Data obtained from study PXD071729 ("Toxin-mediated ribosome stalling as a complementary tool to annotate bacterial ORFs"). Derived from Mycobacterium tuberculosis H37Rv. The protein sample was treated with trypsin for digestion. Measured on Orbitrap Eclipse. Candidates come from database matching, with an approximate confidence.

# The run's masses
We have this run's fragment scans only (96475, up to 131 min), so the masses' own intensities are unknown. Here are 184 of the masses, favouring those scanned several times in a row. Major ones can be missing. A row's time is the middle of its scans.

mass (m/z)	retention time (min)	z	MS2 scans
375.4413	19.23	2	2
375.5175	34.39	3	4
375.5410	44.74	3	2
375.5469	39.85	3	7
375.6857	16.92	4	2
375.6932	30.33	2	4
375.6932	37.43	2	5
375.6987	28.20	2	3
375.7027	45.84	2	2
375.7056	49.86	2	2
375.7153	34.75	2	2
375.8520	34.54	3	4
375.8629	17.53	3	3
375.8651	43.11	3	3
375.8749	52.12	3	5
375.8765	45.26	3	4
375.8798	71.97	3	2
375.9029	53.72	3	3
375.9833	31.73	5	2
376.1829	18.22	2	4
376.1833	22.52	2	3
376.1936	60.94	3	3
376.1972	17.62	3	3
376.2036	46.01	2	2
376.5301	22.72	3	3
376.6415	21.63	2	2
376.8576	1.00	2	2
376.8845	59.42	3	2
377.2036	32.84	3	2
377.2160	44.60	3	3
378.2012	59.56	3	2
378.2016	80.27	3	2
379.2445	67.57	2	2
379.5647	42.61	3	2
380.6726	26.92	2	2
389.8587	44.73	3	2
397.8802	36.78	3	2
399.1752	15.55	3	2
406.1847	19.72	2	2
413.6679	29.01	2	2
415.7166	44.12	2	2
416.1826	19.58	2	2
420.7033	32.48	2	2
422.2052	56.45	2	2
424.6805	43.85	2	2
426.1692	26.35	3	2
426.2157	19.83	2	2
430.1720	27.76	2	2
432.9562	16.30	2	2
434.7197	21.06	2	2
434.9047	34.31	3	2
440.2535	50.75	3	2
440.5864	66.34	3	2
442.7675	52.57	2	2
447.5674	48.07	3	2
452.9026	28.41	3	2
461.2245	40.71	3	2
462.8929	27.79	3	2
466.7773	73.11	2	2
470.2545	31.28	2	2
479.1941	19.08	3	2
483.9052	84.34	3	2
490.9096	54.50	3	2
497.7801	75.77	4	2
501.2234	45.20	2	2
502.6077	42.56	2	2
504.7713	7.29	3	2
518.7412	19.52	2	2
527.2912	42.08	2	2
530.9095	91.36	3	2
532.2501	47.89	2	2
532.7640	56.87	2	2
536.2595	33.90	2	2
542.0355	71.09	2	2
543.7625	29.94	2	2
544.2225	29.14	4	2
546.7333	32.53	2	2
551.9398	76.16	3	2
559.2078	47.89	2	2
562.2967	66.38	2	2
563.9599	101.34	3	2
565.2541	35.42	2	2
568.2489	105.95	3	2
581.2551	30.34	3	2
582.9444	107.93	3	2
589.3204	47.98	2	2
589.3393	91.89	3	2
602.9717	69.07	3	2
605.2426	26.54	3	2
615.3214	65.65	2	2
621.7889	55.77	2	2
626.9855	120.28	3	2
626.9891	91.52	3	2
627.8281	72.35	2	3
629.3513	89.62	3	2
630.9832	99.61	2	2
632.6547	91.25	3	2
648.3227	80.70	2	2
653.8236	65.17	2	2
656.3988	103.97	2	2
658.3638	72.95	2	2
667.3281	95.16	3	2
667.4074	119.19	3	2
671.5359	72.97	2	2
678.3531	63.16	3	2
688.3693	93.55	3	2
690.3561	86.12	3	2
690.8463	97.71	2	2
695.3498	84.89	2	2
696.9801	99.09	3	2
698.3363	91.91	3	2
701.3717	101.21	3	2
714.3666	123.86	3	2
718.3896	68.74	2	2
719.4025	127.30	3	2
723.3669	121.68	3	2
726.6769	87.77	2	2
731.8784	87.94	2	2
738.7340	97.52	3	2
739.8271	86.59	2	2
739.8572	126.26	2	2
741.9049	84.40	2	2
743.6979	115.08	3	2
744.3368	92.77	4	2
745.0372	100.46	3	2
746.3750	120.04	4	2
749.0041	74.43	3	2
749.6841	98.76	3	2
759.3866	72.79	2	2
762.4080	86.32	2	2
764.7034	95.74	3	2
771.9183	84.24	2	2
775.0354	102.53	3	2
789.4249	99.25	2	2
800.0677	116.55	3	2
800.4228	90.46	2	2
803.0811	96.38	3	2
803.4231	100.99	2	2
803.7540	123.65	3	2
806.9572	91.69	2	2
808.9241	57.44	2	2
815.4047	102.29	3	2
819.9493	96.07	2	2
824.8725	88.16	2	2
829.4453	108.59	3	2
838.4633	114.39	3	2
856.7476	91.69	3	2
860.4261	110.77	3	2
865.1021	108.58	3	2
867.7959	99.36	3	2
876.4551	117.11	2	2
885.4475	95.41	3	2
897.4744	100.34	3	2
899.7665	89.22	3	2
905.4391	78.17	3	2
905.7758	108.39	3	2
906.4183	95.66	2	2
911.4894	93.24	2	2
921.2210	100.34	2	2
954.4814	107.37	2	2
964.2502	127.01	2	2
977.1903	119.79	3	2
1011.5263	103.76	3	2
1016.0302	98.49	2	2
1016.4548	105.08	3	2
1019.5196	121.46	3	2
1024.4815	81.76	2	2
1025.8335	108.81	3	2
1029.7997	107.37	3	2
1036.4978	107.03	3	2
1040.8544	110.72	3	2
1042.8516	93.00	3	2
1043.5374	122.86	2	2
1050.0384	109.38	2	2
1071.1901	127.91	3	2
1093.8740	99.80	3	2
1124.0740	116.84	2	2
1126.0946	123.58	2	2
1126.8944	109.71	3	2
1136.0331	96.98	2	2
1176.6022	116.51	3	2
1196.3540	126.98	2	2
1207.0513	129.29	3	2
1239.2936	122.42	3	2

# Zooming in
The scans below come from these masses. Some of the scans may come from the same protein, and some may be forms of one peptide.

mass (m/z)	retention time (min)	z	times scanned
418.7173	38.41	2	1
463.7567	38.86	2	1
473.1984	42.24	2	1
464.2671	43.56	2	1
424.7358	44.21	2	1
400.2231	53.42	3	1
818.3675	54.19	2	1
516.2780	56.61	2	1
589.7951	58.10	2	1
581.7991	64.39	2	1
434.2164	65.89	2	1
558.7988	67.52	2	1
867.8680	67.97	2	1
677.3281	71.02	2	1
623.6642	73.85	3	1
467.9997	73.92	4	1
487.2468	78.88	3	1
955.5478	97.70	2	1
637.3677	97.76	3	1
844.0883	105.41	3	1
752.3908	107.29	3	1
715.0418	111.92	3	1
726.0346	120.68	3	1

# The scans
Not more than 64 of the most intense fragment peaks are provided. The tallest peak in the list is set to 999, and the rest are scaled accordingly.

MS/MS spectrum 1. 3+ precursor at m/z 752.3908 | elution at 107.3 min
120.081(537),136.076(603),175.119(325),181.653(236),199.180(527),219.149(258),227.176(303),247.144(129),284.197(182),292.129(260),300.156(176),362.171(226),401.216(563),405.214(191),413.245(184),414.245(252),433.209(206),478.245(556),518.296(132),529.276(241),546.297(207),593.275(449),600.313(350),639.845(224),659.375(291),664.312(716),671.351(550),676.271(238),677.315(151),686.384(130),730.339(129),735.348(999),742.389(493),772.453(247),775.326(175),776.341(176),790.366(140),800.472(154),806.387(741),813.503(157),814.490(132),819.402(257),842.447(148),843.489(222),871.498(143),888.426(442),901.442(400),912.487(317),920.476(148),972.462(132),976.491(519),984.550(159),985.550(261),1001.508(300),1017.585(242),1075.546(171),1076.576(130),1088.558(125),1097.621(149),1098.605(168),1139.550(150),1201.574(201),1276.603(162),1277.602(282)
Matched peaks: 175.119 y1 +R; 478.245 y4 +GVM[Oxidation]; 593.275 y5 +D; 664.312 y6 +A; 735.348 y7 +A; 806.387 y8 +A; 976.491 y10 +GL; 1139.550 y11 +Y; 247.144 b2 +FV; 362.171 b3 +D; 433.209 b4 +A; 546.297 b5 +L; 659.375 b6 +L; 772.453 b7 +L; 843.489 b8 +A; 414.245 y4-CH4SO; 529.276 y5-CH4SO; 600.313 y6-CH4SO; 671.351 y7-CH4SO; 742.389 y8-CH4SO; 901.442 y9-H2O; 912.487 y10-CH4SO; 1097.621 b12-H2O; 219.149 a2; 405.214 a4; 518.296 a5; 199.180 int LL-CO; 227.176 int LL; 292.129 int AYG; 300.156 int DAL; 120.081 imm(F); 136.076 imm(Y)
Top hit: FVDALLLAGGSAYGLAAADGVM[Oxidation]R isolated at M+1 [secure]

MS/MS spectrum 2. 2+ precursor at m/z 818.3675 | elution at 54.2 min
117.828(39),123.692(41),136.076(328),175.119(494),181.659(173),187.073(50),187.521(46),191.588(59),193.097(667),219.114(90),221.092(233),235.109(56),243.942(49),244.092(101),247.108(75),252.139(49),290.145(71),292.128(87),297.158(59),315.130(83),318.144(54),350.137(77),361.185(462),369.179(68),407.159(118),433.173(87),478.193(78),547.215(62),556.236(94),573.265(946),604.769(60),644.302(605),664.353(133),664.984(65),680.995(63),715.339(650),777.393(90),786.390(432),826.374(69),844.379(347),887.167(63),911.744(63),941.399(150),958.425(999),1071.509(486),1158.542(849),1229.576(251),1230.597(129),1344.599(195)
Matched peaks: 175.119 y1 +R; 290.145 y2 +D; 361.185 y3 +A; 573.265 y5 +PD; 644.302 y6 +A; 715.339 y7 +A; 844.379 y8 +E; 958.425 y9 +N; 1071.509 y10 +L; 1158.542 y11 +S; 1229.576 y12 +A; 1344.599 y13 +D; 221.092 b2 +GY; 292.128 b3 +A; 407.159 b4 +D; 478.193 b5 +A; 556.236 y5-NH3; 826.374 y8-H2O; 941.399 y9-NH3; 547.215 b6-H2O; 193.097 a2; 187.073 int AD; 235.109 int YA; 244.092 int NE; 315.130 int NEA; 350.137 int YAD; 369.179 int EAAP; 136.076 imm(Y)
Top hit: GYADASLNEAAPDADR [secure]

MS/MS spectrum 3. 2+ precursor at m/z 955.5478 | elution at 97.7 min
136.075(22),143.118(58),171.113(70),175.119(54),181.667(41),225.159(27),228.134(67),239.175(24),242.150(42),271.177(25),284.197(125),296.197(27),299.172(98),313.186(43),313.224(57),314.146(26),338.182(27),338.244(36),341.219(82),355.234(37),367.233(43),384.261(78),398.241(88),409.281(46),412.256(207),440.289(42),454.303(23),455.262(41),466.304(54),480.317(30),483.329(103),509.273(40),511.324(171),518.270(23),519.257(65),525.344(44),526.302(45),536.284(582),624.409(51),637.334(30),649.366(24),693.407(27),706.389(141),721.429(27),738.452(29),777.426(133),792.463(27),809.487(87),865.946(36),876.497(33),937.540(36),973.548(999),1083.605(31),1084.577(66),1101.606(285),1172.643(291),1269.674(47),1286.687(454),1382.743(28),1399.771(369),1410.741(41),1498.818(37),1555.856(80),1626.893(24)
Matched peaks: 175.119 y1 +R; 338.182 y2 +Y; 536.284 y4 +PT; 649.366 y5 +I; 706.389 y6 +G; 777.426 y7 +A; 876.497 y8 +V; 973.548 y9 +P; 1101.606 y10 +Q; 1172.643 y11 +A; 1286.687 y12 +N; 1399.771 y13 +L; 1555.856 y15 +GV; 1626.893 y16 +A; 171.113 b2 +AV; 284.197 b3 +L; 355.234 b4 +A; 412.256 b5 +G; 511.324 b6 +V; 624.409 b7 +L; 738.452 b8 +N; 809.487 b9 +A; 937.540 b10 +Q; 518.270 y4-H2O; 519.257 y4-NH3; 1083.605 y10-H2O; 1084.577 y10-NH3; 1382.743 y13-NH3; 721.429 b8-NH3; 792.463 b9-NH3; 143.118 a2; 384.261 a5; 483.329 a6; 228.134 int LN; 242.150 int LAG; 299.172 int LNA; 314.146 int NAQ; 341.219 int VLAG; 398.241 int VLNA; 136.075 imm(Y)
Top hit: AVLAGVLNAQPVAGIPTYR [secure]

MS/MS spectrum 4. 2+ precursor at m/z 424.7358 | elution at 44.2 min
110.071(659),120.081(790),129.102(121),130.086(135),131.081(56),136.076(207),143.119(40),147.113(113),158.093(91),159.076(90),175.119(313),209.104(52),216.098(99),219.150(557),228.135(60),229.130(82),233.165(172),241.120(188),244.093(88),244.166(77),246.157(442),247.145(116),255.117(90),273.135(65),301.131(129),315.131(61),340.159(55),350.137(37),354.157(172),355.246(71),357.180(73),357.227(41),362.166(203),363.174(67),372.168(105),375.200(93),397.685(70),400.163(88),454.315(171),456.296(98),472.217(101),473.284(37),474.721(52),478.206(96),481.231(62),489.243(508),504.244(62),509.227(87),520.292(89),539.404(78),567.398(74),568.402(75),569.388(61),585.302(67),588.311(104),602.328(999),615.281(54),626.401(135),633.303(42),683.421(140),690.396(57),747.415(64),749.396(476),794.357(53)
Matched peaks: 175.119 y1 +R; 246.157 y2 +A; 375.200 y3 +E; 489.243 y4 +N; 602.328 y5 +I; 749.396 y6 +F; 247.145 b2 +VF; 158.093 y1-NH3; 472.217 y4-NH3; 585.302 b5-H2O; 219.150 a2; 216.098 int NE-CO; 228.135 int IN; 244.093 int NE; 315.131 int NEA; 357.180 int INE; 504.244 int FINE; 120.081 imm(F)
Top hit: VFINEAR [secure]

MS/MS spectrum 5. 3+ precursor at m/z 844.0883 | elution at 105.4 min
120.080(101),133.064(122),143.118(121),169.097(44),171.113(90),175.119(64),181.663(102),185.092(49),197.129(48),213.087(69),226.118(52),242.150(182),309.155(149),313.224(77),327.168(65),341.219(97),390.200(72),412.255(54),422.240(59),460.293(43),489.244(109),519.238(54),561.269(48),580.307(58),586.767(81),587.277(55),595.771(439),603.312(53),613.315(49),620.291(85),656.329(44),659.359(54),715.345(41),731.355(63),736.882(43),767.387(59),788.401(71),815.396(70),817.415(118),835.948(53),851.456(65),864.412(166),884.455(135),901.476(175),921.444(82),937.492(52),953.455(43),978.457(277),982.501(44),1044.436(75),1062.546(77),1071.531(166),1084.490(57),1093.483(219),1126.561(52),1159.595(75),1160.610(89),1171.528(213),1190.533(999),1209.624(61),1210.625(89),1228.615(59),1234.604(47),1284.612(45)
Matched peaks: 390.200 y4; 519.238 y5 +E; 620.291 y6 +T; 864.412 y8 +PF; 921.444 y9 +G; 978.457 y10 +G; 1093.483 y11 +D; 1190.533 y12 +P; 595.771 y12^2; 731.355 y15^2 +GTL; 815.396 y17^2 +PA; 171.113 b2 +GL; 242.150 b3 +A; 341.219 b4 +V; 603.312 b6 +FD; 788.401 b8 +AN; 901.476 b9 +L; 586.767 y12-H2O^2; 1228.615 y25-NH3^2; 656.329 b7-H2O; 884.455 b9-NH3; 1209.624 b13-H2O; 1210.625 b13-NH3; 143.118 a2; 313.224 a4; 169.097 int PA; 185.092 int PD-CO; 213.087 int PD; 226.118 int PAG; 327.168 int PAGT; 120.080 imm(F)
Top hit: GLAVFDANLPAGTLPDGGPFTEAGDK [secure]

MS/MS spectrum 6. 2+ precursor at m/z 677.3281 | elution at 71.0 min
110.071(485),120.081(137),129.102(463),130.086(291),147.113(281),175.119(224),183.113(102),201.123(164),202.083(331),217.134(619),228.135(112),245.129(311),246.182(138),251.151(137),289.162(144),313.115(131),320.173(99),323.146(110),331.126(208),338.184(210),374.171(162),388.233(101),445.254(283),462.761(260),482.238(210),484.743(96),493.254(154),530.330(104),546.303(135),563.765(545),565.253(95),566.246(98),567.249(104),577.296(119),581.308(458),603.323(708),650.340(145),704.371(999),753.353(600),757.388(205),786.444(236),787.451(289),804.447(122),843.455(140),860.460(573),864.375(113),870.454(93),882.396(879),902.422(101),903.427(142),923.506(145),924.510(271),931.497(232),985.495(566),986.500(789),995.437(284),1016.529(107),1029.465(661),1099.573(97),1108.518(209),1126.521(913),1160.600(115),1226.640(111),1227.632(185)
Matched peaks: 175.119 y1 +R; 338.184 y2 +Y; 482.238 y4 +GS; 581.308 y5 +V; 753.353 y7 +GD; 882.396 y8 +E; 1029.465 y9 +F; 1126.521 y10 +P; 563.765 y10^2; 228.135 b3 +GAV; 320.173 y2-H2O; 1108.518 y10-H2O; 374.171 int PFE; 120.081 imm(F)
Top hit: GAVPFEGDVGSYR [secure]
Likely also present: KLASENNIDLAGVTGTGVGGR/3 at m/z 677.03, with 289.162 y3; 388.233 y4; 445.254 y5; 546.303 y6; 603.323 y7; 704.371 y8; 757.388 b7; 860.460 y10; 931.497 y11; 985.495 b9; 1226.640 b12

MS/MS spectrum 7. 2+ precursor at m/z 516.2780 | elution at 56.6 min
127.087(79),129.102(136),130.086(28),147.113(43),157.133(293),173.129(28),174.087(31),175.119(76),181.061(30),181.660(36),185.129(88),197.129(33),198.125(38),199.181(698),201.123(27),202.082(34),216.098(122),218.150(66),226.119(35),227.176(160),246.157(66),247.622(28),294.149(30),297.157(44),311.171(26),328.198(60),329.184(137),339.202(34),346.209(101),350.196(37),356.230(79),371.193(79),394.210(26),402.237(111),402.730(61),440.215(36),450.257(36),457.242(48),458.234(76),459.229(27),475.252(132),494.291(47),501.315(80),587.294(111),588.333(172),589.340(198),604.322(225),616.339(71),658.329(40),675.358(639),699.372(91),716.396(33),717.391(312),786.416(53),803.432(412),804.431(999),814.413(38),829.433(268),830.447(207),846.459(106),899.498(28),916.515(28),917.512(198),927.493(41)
Matched peaks: 175.119 y1 +R; 501.315 y5; 616.339 y6 +D; 717.391 y7 +T; 917.512 y9 +SI; 202.082 b2 +NS; 328.198 y3-NH3; 699.372 y7-H2O; 350.196 y7-H2O^2; 899.498 y9-H2O; 297.157 b3-H2O; 174.087 a2
Top hit: NSITDVGGIR [probable]
Likely also present: LLSQLEQAK/2 at m/z 515.30, with 147.113 y1; 218.150 y2; 227.176 b2; 346.209 y3; 475.252 y4; 588.333 y5; 716.396 y6; 803.432 y7; 916.515 y8

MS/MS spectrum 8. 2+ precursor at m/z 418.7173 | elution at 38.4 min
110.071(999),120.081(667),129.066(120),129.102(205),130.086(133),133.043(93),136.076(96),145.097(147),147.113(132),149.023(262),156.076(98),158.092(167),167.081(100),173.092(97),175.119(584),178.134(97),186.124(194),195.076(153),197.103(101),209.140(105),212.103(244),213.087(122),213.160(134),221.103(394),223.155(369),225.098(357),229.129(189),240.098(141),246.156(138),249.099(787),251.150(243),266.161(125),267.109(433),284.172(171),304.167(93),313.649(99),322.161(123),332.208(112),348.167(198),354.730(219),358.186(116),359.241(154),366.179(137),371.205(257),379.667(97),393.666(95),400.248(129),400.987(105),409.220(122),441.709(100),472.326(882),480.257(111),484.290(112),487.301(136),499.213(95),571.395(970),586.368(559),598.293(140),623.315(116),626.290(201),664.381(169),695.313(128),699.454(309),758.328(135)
Matched peaks: 175.119 y1 +R; 409.220 y3 +AY; 623.315 y5 +VD; 158.092 y1-NH3; 186.124 a2; 136.076 imm(Y)
Top hit: NVVDAYR [probable]
Likely also present: EHVLLAR/2 at m/z 419.25, with 246.156 y2; 267.109 b2; 359.241 y3; 366.179 b3; 472.326 y4; 571.395 y5

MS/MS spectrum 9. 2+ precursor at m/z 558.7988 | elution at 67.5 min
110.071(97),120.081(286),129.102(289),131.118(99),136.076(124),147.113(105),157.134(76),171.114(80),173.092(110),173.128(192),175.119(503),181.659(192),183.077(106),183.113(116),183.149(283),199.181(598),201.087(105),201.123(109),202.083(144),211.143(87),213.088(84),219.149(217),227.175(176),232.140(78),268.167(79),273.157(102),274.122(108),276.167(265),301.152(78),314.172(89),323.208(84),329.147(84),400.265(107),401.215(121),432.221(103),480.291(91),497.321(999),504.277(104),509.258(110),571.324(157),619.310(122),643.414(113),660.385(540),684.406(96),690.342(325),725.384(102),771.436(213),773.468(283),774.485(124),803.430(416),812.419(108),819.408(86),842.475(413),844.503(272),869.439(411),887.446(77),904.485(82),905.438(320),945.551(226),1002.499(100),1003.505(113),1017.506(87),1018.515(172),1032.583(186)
Matched peaks: 175.119 y1 +R; 276.167 y2 +T; 504.277 y4 +ID; 619.310 y5 +D; 690.342 y6 +A; 803.430 y7 +I; 201.087 b2 +EA; 314.172 b3 +I; 301.152 y5-H2O^2; 183.077 b2-H2O; 173.092 a2
Top hit: EAIIADIDTR [secure]

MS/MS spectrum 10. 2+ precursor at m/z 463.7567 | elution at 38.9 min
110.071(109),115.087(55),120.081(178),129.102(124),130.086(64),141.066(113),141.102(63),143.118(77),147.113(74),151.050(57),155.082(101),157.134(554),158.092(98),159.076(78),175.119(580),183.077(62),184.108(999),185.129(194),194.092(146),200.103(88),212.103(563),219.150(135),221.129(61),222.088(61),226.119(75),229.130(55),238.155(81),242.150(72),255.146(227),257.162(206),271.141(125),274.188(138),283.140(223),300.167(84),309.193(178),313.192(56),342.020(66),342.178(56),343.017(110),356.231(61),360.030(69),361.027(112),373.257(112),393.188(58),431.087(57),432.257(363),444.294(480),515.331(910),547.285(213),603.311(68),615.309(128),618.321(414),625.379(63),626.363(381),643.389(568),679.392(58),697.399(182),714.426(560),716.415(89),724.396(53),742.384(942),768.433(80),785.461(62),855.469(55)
Matched peaks: 175.119 y1 +R; 274.188 y2 +V; 742.384 y8; 855.469 y9 +L; 185.129 b2 +AL; 158.092 y1-NH3; 257.162 y2-NH3; 238.155 b3-H2O; 157.134 a2; 200.103 int AGA; 226.119 int GAP; 242.150 int LAG
Top hit: ALAGAPDGVR [favoured]

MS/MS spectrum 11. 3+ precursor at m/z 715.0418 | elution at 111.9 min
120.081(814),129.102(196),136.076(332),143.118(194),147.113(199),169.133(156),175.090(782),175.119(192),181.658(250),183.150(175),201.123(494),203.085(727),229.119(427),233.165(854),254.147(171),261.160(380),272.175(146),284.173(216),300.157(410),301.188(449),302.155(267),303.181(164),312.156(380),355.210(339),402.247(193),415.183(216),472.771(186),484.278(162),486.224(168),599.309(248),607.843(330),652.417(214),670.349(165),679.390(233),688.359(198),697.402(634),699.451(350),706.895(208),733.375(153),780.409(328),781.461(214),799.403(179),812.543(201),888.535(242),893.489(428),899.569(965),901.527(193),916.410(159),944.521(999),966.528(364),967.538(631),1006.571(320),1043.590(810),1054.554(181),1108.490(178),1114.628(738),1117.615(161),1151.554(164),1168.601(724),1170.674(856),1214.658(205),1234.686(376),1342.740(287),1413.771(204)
Matched peaks: 147.113 y1 +K; 284.173 y2 +H; 355.210 y3 +A; 652.417 y6 +ALL; 781.461 y7 +E; 944.521 y8 +Y; 1043.590 y9 +V; 1114.628 y10 +A; 1342.740 y12 +DL; 1413.771 y13 +A; 203.085 b2 +MA; 302.155 b3 +V; 916.410 b9; 129.102 y1-H2O; 175.090 a2; 300.157 int AVE; 415.183 int VEAD; 136.076 imm(Y)
Top hit: MAVEADLADLAVYEALLAHK [secure]

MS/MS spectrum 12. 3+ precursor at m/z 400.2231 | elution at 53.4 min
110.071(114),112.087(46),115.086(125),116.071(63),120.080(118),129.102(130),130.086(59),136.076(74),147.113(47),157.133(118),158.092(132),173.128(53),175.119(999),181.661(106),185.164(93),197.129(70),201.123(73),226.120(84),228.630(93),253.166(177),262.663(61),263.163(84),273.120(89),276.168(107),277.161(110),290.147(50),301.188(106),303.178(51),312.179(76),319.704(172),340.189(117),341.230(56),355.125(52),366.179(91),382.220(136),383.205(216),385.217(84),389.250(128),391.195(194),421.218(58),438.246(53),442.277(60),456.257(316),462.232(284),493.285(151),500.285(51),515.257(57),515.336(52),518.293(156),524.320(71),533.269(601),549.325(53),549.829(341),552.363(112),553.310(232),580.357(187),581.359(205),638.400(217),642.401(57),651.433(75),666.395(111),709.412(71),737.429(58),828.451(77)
Matched peaks: 175.119 y1 +R; 290.147 y2 +D; 391.195 y3 +T; 462.232 y4 +A; 533.269 y5 +A; 341.230 b3 +ALR; 456.257 b4 +D; 228.630 b4^2; 553.310 b5 +P; 277.161 b5^2; 666.395 b6 +L; 737.429 b7 +A; 158.092 y1-NH3; 273.120 y2-NH3; 515.257 y5-H2O; 438.246 b4-H2O; 157.133 a2; 638.400 a6; 112.087 imm(R-NH3)
Top hit: ALRDPLAATDR [secure]

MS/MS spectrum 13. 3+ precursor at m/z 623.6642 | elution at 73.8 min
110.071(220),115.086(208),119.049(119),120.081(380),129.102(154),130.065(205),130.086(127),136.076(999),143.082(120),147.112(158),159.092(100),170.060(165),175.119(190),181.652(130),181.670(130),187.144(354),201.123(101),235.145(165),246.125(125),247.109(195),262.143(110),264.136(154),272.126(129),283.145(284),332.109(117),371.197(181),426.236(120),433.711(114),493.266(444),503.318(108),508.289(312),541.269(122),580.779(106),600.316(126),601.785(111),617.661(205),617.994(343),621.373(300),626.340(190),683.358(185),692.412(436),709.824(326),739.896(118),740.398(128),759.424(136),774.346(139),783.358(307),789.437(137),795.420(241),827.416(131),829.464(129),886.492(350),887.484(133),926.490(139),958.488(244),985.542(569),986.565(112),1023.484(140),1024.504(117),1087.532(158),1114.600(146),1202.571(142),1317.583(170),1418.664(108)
Matched peaks: 175.119 y1 +R; 508.289 y4 +GYL; 621.373 y5 +I; 692.412 y6 +A; 829.464 y7 +H; 886.492 y8 +G; 1114.600 y10 +EV; 626.340 y11^2 +H; 683.358 y12^2 +N; 739.896 y13^2 +I; 789.437 y14^2 +V; 600.316 b5-H2O; 433.711 b7-H2O^2; 1023.484 b9-NH3; 580.779 b10-NH3^2; 264.136 a2; 617.661 precursor-H2O^3; 617.994 precursor-NH3^3; 110.071 imm(H); 136.076 imm(Y); 740.398 y13^2 iso1
Top hit: QYVINHEVGHAIGYLR [secure]
Likely also present: AAYFTDDEYYEKLDK/3 at m/z 624.28, with 143.082 b2; 147.112 y1; 262.143 y2; 503.318 y4; 958.488 y7; 1087.532 y8; 1317.583 y10

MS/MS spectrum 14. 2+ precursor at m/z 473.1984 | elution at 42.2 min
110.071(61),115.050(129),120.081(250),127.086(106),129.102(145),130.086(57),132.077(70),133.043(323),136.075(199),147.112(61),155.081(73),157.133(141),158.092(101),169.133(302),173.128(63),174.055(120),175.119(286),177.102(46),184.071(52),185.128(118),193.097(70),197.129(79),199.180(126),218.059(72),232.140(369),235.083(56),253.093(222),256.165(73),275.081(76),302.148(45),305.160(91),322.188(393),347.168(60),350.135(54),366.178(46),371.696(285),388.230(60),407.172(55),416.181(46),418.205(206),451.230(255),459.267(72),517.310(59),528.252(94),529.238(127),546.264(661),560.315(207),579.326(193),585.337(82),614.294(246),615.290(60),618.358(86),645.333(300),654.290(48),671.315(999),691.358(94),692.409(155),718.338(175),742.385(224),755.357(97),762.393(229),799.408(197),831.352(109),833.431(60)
Matched peaks: 175.119 y1 +R; 322.188 y2 +F; 451.230 y3 +E; 614.294 y4 +Y; 671.315 y5 +G; 831.352 y6 +C[Carbamidomethyl]; 416.181 y6^2; 115.050 b2 +GG; 275.081 b3 +C[Carbamidomethyl]; 158.092 y1-NH3; 305.160 y2-NH3; 654.290 y5-NH3; 407.172 y6-H2O^2; 350.135 int GYE; 120.081 imm(F); 133.043 imm(C(cam)); 136.075 imm(Y)
Top hit: GGC[Carbamidomethyl]GYEFR [secure]
Likely also present: FGPVQADGR/2 at m/z 473.74, with 232.140 y2; 302.148 b3; 347.168 y3; 418.205 y4; 546.264 y5; 645.333 y6; 742.385 y7; 799.408 y8

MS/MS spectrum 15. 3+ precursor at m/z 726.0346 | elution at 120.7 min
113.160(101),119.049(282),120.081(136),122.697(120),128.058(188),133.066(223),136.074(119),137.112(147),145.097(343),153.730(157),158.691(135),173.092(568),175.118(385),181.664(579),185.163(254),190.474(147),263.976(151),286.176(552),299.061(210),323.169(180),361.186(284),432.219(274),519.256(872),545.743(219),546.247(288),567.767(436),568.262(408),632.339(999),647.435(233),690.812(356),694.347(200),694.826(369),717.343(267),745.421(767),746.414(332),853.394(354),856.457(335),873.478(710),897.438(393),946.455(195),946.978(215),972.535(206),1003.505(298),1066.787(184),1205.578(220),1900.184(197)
Matched peaks: none made
Top hit: no peptide assigned

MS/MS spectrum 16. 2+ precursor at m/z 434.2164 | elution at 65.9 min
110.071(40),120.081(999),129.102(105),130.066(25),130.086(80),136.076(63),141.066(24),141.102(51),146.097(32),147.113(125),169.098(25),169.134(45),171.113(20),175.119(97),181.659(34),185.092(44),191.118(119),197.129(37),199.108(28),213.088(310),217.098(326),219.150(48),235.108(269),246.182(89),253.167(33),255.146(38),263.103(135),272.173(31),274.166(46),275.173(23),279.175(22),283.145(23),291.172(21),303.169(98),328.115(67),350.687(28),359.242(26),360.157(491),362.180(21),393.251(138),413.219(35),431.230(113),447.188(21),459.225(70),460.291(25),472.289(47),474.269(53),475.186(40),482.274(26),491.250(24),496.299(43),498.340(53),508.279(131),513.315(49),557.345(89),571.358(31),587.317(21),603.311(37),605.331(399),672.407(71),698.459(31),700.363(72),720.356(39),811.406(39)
Matched peaks: 147.113 y1 +K; 246.182 y2 +V; 393.251 y3 +F; 508.279 y4 +D; 605.331 y5 +P; 303.169 y5^2; 720.356 y6 +D; 263.103 b2 +FD; 360.157 b3 +P; 475.186 b4 +D; 129.102 y1-H2O; 130.086 y1-NH3; 491.250 y4-NH3; 587.317 y5-H2O; 235.108 a2; 447.188 a4; 185.092 int DP-CO; 213.088 int DP; 328.115 int DPD; 459.225 int PDFV; 120.081 imm(F)
Top hit: FDPDFVK [secure]

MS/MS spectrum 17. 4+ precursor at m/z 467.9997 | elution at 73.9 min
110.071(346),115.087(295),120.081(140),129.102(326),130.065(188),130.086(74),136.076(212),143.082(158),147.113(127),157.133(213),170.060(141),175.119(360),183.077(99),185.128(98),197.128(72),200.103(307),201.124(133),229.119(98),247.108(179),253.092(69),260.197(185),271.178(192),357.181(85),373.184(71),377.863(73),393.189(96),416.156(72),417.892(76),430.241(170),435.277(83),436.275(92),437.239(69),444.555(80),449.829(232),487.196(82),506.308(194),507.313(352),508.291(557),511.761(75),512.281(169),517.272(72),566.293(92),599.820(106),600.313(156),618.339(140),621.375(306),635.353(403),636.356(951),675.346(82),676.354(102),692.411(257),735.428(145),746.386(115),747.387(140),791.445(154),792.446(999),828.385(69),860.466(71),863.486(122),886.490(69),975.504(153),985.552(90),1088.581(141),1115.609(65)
Same neutral mass as scan 13, at another charge and at about the same time. Shared peaks include scan 13's y1, y4, y5, y6 and y8.
Matched peaks: 175.119 y1 +R; 508.291 y4 +GYL; 621.375 y5 +I; 692.411 y6 +A; 886.490 y8 +GH; 985.552 y9 +V; 417.892 y11^3 +HE; 393.189 b10^3; 271.178 y2-NH3; 373.184 b3-H2O; 600.313 b5-H2O; 511.761 b9-H2O^2; 110.071 imm(H); 136.076 imm(Y)
Top hit: QYVINHEVGHAIGYLR [probable]

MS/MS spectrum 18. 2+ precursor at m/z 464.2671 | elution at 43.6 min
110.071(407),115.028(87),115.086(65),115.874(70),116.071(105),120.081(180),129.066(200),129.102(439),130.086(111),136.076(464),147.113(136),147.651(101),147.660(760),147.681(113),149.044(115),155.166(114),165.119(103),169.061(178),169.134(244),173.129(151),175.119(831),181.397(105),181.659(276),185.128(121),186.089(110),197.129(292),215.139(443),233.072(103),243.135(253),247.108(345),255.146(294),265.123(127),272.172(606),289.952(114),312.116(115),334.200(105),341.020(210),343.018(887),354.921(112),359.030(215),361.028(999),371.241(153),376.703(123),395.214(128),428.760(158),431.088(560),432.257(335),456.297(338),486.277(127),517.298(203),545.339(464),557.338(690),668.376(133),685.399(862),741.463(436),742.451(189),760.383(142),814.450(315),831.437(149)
Matched peaks: 175.119 y1 +R; 272.172 y2 +P; 456.297 y4 +AL; 557.338 y5 +T; 685.399 y6 +Q; 814.450 y7 +E; 243.135 b2 +LE; 255.146 y2-NH3; 668.376 y6-NH3; 334.200 y6-H2O^2; 215.139 a2
Top hit: LEQTALPR [secure]

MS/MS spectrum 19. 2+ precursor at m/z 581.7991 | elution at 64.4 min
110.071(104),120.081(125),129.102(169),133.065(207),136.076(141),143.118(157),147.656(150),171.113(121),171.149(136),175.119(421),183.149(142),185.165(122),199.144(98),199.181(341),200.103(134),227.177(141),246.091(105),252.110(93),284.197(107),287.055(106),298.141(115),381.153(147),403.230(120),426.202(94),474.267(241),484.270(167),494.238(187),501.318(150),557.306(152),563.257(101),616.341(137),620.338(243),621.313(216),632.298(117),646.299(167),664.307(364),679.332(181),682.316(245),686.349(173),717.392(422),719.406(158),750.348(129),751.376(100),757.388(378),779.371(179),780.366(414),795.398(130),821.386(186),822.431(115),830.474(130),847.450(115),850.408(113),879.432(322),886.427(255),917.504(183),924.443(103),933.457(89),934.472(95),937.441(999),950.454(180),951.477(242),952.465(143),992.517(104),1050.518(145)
Compared with scan 7, this peptide measures about 131.04 Da heavier. Shared peaks include that scan's y1, y5, y6, y7 and y9.
Matched peaks: 175.119 y1 +R; 501.318 y5; 616.341 y6 +D; 717.392 y7 +T; 830.474 y8 +I; 917.504 y9 +S; 246.091 b2 +MN
Top hit: MNSITDVGGIR [probable]
Likely also present: ILSAFEQAER/2 at m/z 582.31, with 227.177 b2; 632.298 y5; 779.371 y6; 850.408 y7; 937.441 y8; 1050.518 y9

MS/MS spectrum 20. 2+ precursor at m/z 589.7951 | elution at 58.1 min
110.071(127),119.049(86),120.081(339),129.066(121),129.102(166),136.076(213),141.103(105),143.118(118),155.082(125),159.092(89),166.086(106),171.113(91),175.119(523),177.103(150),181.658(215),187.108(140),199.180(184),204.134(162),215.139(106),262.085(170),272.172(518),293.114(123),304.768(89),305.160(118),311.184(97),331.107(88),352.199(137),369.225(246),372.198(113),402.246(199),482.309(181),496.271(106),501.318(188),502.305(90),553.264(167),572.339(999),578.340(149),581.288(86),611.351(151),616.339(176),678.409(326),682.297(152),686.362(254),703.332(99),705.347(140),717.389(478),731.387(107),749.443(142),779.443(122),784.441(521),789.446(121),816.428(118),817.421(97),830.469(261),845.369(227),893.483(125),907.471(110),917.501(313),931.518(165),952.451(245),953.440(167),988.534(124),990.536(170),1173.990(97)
Compared with scan 19, this peptide measures about 15.99 Da heavier. Shared peaks include scan 19's y1, y5, y6, y7, y8 and y9. Moved by the same mass: scan 19's b2 to 262.085.
Matched peaks: 175.119 y1 +R; 402.246 y4 +GGI; 501.318 y5 +V; 616.339 y6 +D; 717.389 y7 +T; 830.469 y8 +I; 917.501 y9 +S; 262.085 b2 +M[Oxidation]N; 331.107 b3-H2O; 581.288 precursor-NH3^2
Top hit: M[Oxidation]NSITDVGGIR [secure]

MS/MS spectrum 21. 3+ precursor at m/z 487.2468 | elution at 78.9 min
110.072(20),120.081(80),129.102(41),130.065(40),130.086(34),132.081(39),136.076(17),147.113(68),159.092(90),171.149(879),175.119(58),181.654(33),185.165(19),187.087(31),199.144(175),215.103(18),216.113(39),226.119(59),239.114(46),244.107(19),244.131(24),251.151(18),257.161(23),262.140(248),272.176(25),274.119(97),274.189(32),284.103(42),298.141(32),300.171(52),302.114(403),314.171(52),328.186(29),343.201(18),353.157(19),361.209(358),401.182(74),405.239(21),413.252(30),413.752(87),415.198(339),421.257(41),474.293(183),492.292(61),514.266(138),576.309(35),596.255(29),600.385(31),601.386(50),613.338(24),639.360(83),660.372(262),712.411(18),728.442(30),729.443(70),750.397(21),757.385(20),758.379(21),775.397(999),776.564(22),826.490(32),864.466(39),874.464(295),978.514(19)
Matched peaks: 175.119 y1 +R; 274.189 y2 +V; 421.257 y3 +F; 492.292 y4 +A; 639.360 y5 +F; 864.466 y7 +PQ; 978.514 y8 +N; 244.107 b2 +GW; 596.255 b5 +THN; 257.161 y2-NH3; 750.397 y6-NH3; 216.113 a2; 110.072 imm(H); 120.081 imm(F); 159.092 imm(W)
Top hit: GWTHNPQFAFVR [probable]
Likely also present: VVDWLVDK/2 at m/z 487.27, with 147.113 y1; 199.144 b2; 262.140 y2; 314.171 b3; 361.209 y3; 474.293 y4; 613.338 b5; 660.372 y5; 775.397 y6; 874.464 y7

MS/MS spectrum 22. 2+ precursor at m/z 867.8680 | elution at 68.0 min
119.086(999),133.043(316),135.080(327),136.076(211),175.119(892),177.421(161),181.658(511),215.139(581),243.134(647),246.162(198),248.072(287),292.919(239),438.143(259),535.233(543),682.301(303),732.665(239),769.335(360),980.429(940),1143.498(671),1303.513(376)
Matched peaks: 175.119 y1 +R; 535.233 y5; 682.301 y6 +F; 769.335 y7 +S; 980.429 y9 +NP; 1143.498 y10 +Y; 1303.513 y11 +C[Carbamidomethyl]; 243.134 b2 +LE; 215.139 a2; 248.072 int SC[Carbamidomethyl]; 438.143 int C[Carbamidomethyl]YN; 133.043 imm(C(cam)); 136.076 imm(Y)
Top hit: LETSC[Carbamidomethyl]YNPSFGGMDR isolated at M+1 [secure]

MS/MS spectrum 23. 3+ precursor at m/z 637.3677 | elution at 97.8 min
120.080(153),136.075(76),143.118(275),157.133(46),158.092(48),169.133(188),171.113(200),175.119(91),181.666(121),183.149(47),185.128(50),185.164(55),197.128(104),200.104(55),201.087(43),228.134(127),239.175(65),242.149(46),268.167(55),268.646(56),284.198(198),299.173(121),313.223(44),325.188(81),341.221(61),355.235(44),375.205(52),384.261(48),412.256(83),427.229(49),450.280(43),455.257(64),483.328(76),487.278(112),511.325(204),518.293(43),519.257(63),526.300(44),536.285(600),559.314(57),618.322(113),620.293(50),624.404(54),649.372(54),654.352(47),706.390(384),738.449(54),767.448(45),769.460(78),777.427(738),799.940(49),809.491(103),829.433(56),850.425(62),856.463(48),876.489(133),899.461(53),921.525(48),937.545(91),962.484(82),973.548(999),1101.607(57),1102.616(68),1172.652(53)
Same neutral mass as scan 3, at another charge and at about the same time. Shared peaks include scan 3's y4, y5, y6, y7, y8, y9, y10 and y11.
Matched peaks: 175.119 y1 +R; 536.285 y4 +PTY; 268.646 y4^2; 649.372 y5 +I; 325.188 y5^2; 706.390 y6 +G; 777.427 y7 +A; 876.489 y8 +V; 973.548 y9 +P; 487.278 y9^2; 1101.607 y10 +Q; 1172.652 y11 +A; 171.113 b2 +AV; 284.198 b3 +L; 355.235 b4 +A; 412.256 b5 +G; 511.325 b6 +V; 624.404 b7 +L; 738.449 b8 +N; 809.491 b9 +A; 937.545 b10 +Q; 158.092 y1-NH3; 519.257 y4-NH3; 143.118 a2; 384.261 a5; 483.328 a6; 157.133 int LA-CO; 169.133 int PV-CO; 185.128 int LA; 197.128 int PV; 200.104 int AQ; 228.134 int LN; 242.149 int LAG; 268.167 int PVA; 299.173 int LNA; 341.221 int VLAG; 427.229 int LNAQ; 136.075 imm(Y); 1102.616 y10 iso1
Top hit: AVLAGVLNAQPVAGIPTYR [secure]

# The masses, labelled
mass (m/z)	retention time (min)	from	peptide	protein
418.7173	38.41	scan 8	NVVDAYR	Possible RNA methyltransferase (RNA methylase) (O53715)
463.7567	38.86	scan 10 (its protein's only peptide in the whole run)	ALAGAPDGVR (uncertain)	Hydrogenase nickel incorporation protein HypB (A0A045IFV2), if the peptide is right (rests on one peptide)
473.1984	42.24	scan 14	GGC[Carbamidomethyl]GYEFR	DUF3152 domain-containing protein (A0ABD4Q379)
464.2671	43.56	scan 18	LEQTALPR	Possible RNA methyltransferase (RNA methylase) (O53715)
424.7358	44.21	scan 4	VFINEAR	DUF3152 domain-containing protein (A0ABD4Q379)
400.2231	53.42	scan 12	ALRDPLAATDR	DUF3152 domain-containing protein (A0ABD4Q379)
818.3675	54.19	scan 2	GYADASLNEAAPDADR	Rv3412
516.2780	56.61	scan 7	NSITDVGGIR	Rv1333
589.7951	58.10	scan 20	M[Oxidation]NSITDVGGIR	Rv1333
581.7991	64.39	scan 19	MNSITDVGGIR	Rv1333
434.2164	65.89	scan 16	FDPDFVK	DUF3152 domain-containing protein (A0ABD4Q379)
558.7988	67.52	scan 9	EAIIADIDTR	Possible RNA methyltransferase (RNA methylase) (O53715)
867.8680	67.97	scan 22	LETSC[Carbamidomethyl]YNPSFGGMDR isolated at M+1	DUF3152 domain-containing protein (A0ABD4Q379)
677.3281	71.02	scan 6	GAVPFEGDVGSYR	DUF3152 domain-containing protein (A0ABD4Q379)
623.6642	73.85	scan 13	QYVINHEVGHAIGYLR	DUF3152 domain-containing protein (A0ABD4Q379)
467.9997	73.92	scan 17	QYVINHEVGHAIGYLR	DUF3152 domain-containing protein (A0ABD4Q379)
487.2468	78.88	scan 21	GWTHNPQFAFVR	DUF3152 domain-containing protein (A0ABD4Q379)
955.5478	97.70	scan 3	AVLAGVLNAQPVAGIPTYR	Rv1333
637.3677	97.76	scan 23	AVLAGVLNAQPVAGIPTYR	Rv1333
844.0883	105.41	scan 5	GLAVFDANLPAGTLPDGGPFTEAGDK	DUF3152 domain-containing protein (A0ABD4Q379)
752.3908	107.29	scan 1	FVDALLLAGGSAYGLAAADGVM[Oxidation]R isolated at M+1	Rv1333
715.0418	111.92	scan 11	MAVEADLADLAVYEALLAHK	Rv3412
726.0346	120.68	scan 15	unknown	-

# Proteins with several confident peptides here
- Scans 1, 3, 7, 19, 20 and 23: 4 peptides of Uncharacterized aminopeptidase Rv1333 (Rv1333, P9WM23). These scans cover residues 1-11, 68-90 and 317-335 of its 344 residues.
- Scans 2 and 11: 2 peptides of Uncharacterized protein Rv3412 (Rv3412, P9WKY9). These scans cover residues 40-59 and 117-132 of its 136 residues.
- Scans 4, 5, 6, 12, 13, 14, 16, 17, 21 and 22: 9 peptides of DUF3152 domain-containing protein (J8J21_06885, A0ABD4Q379). These scans cover residues 26-36, 117-142, 196-207, 227-249, 253-259, 263-291 and 320-326 of its 342 residues.
- Scans 8, 9 and 18: 3 peptides of Possible RNA methyltransferase (RNA methylase) (Rv0380c, O53715). These scans cover residues 10-16, 21-30 and 116-123 of its 183 residues.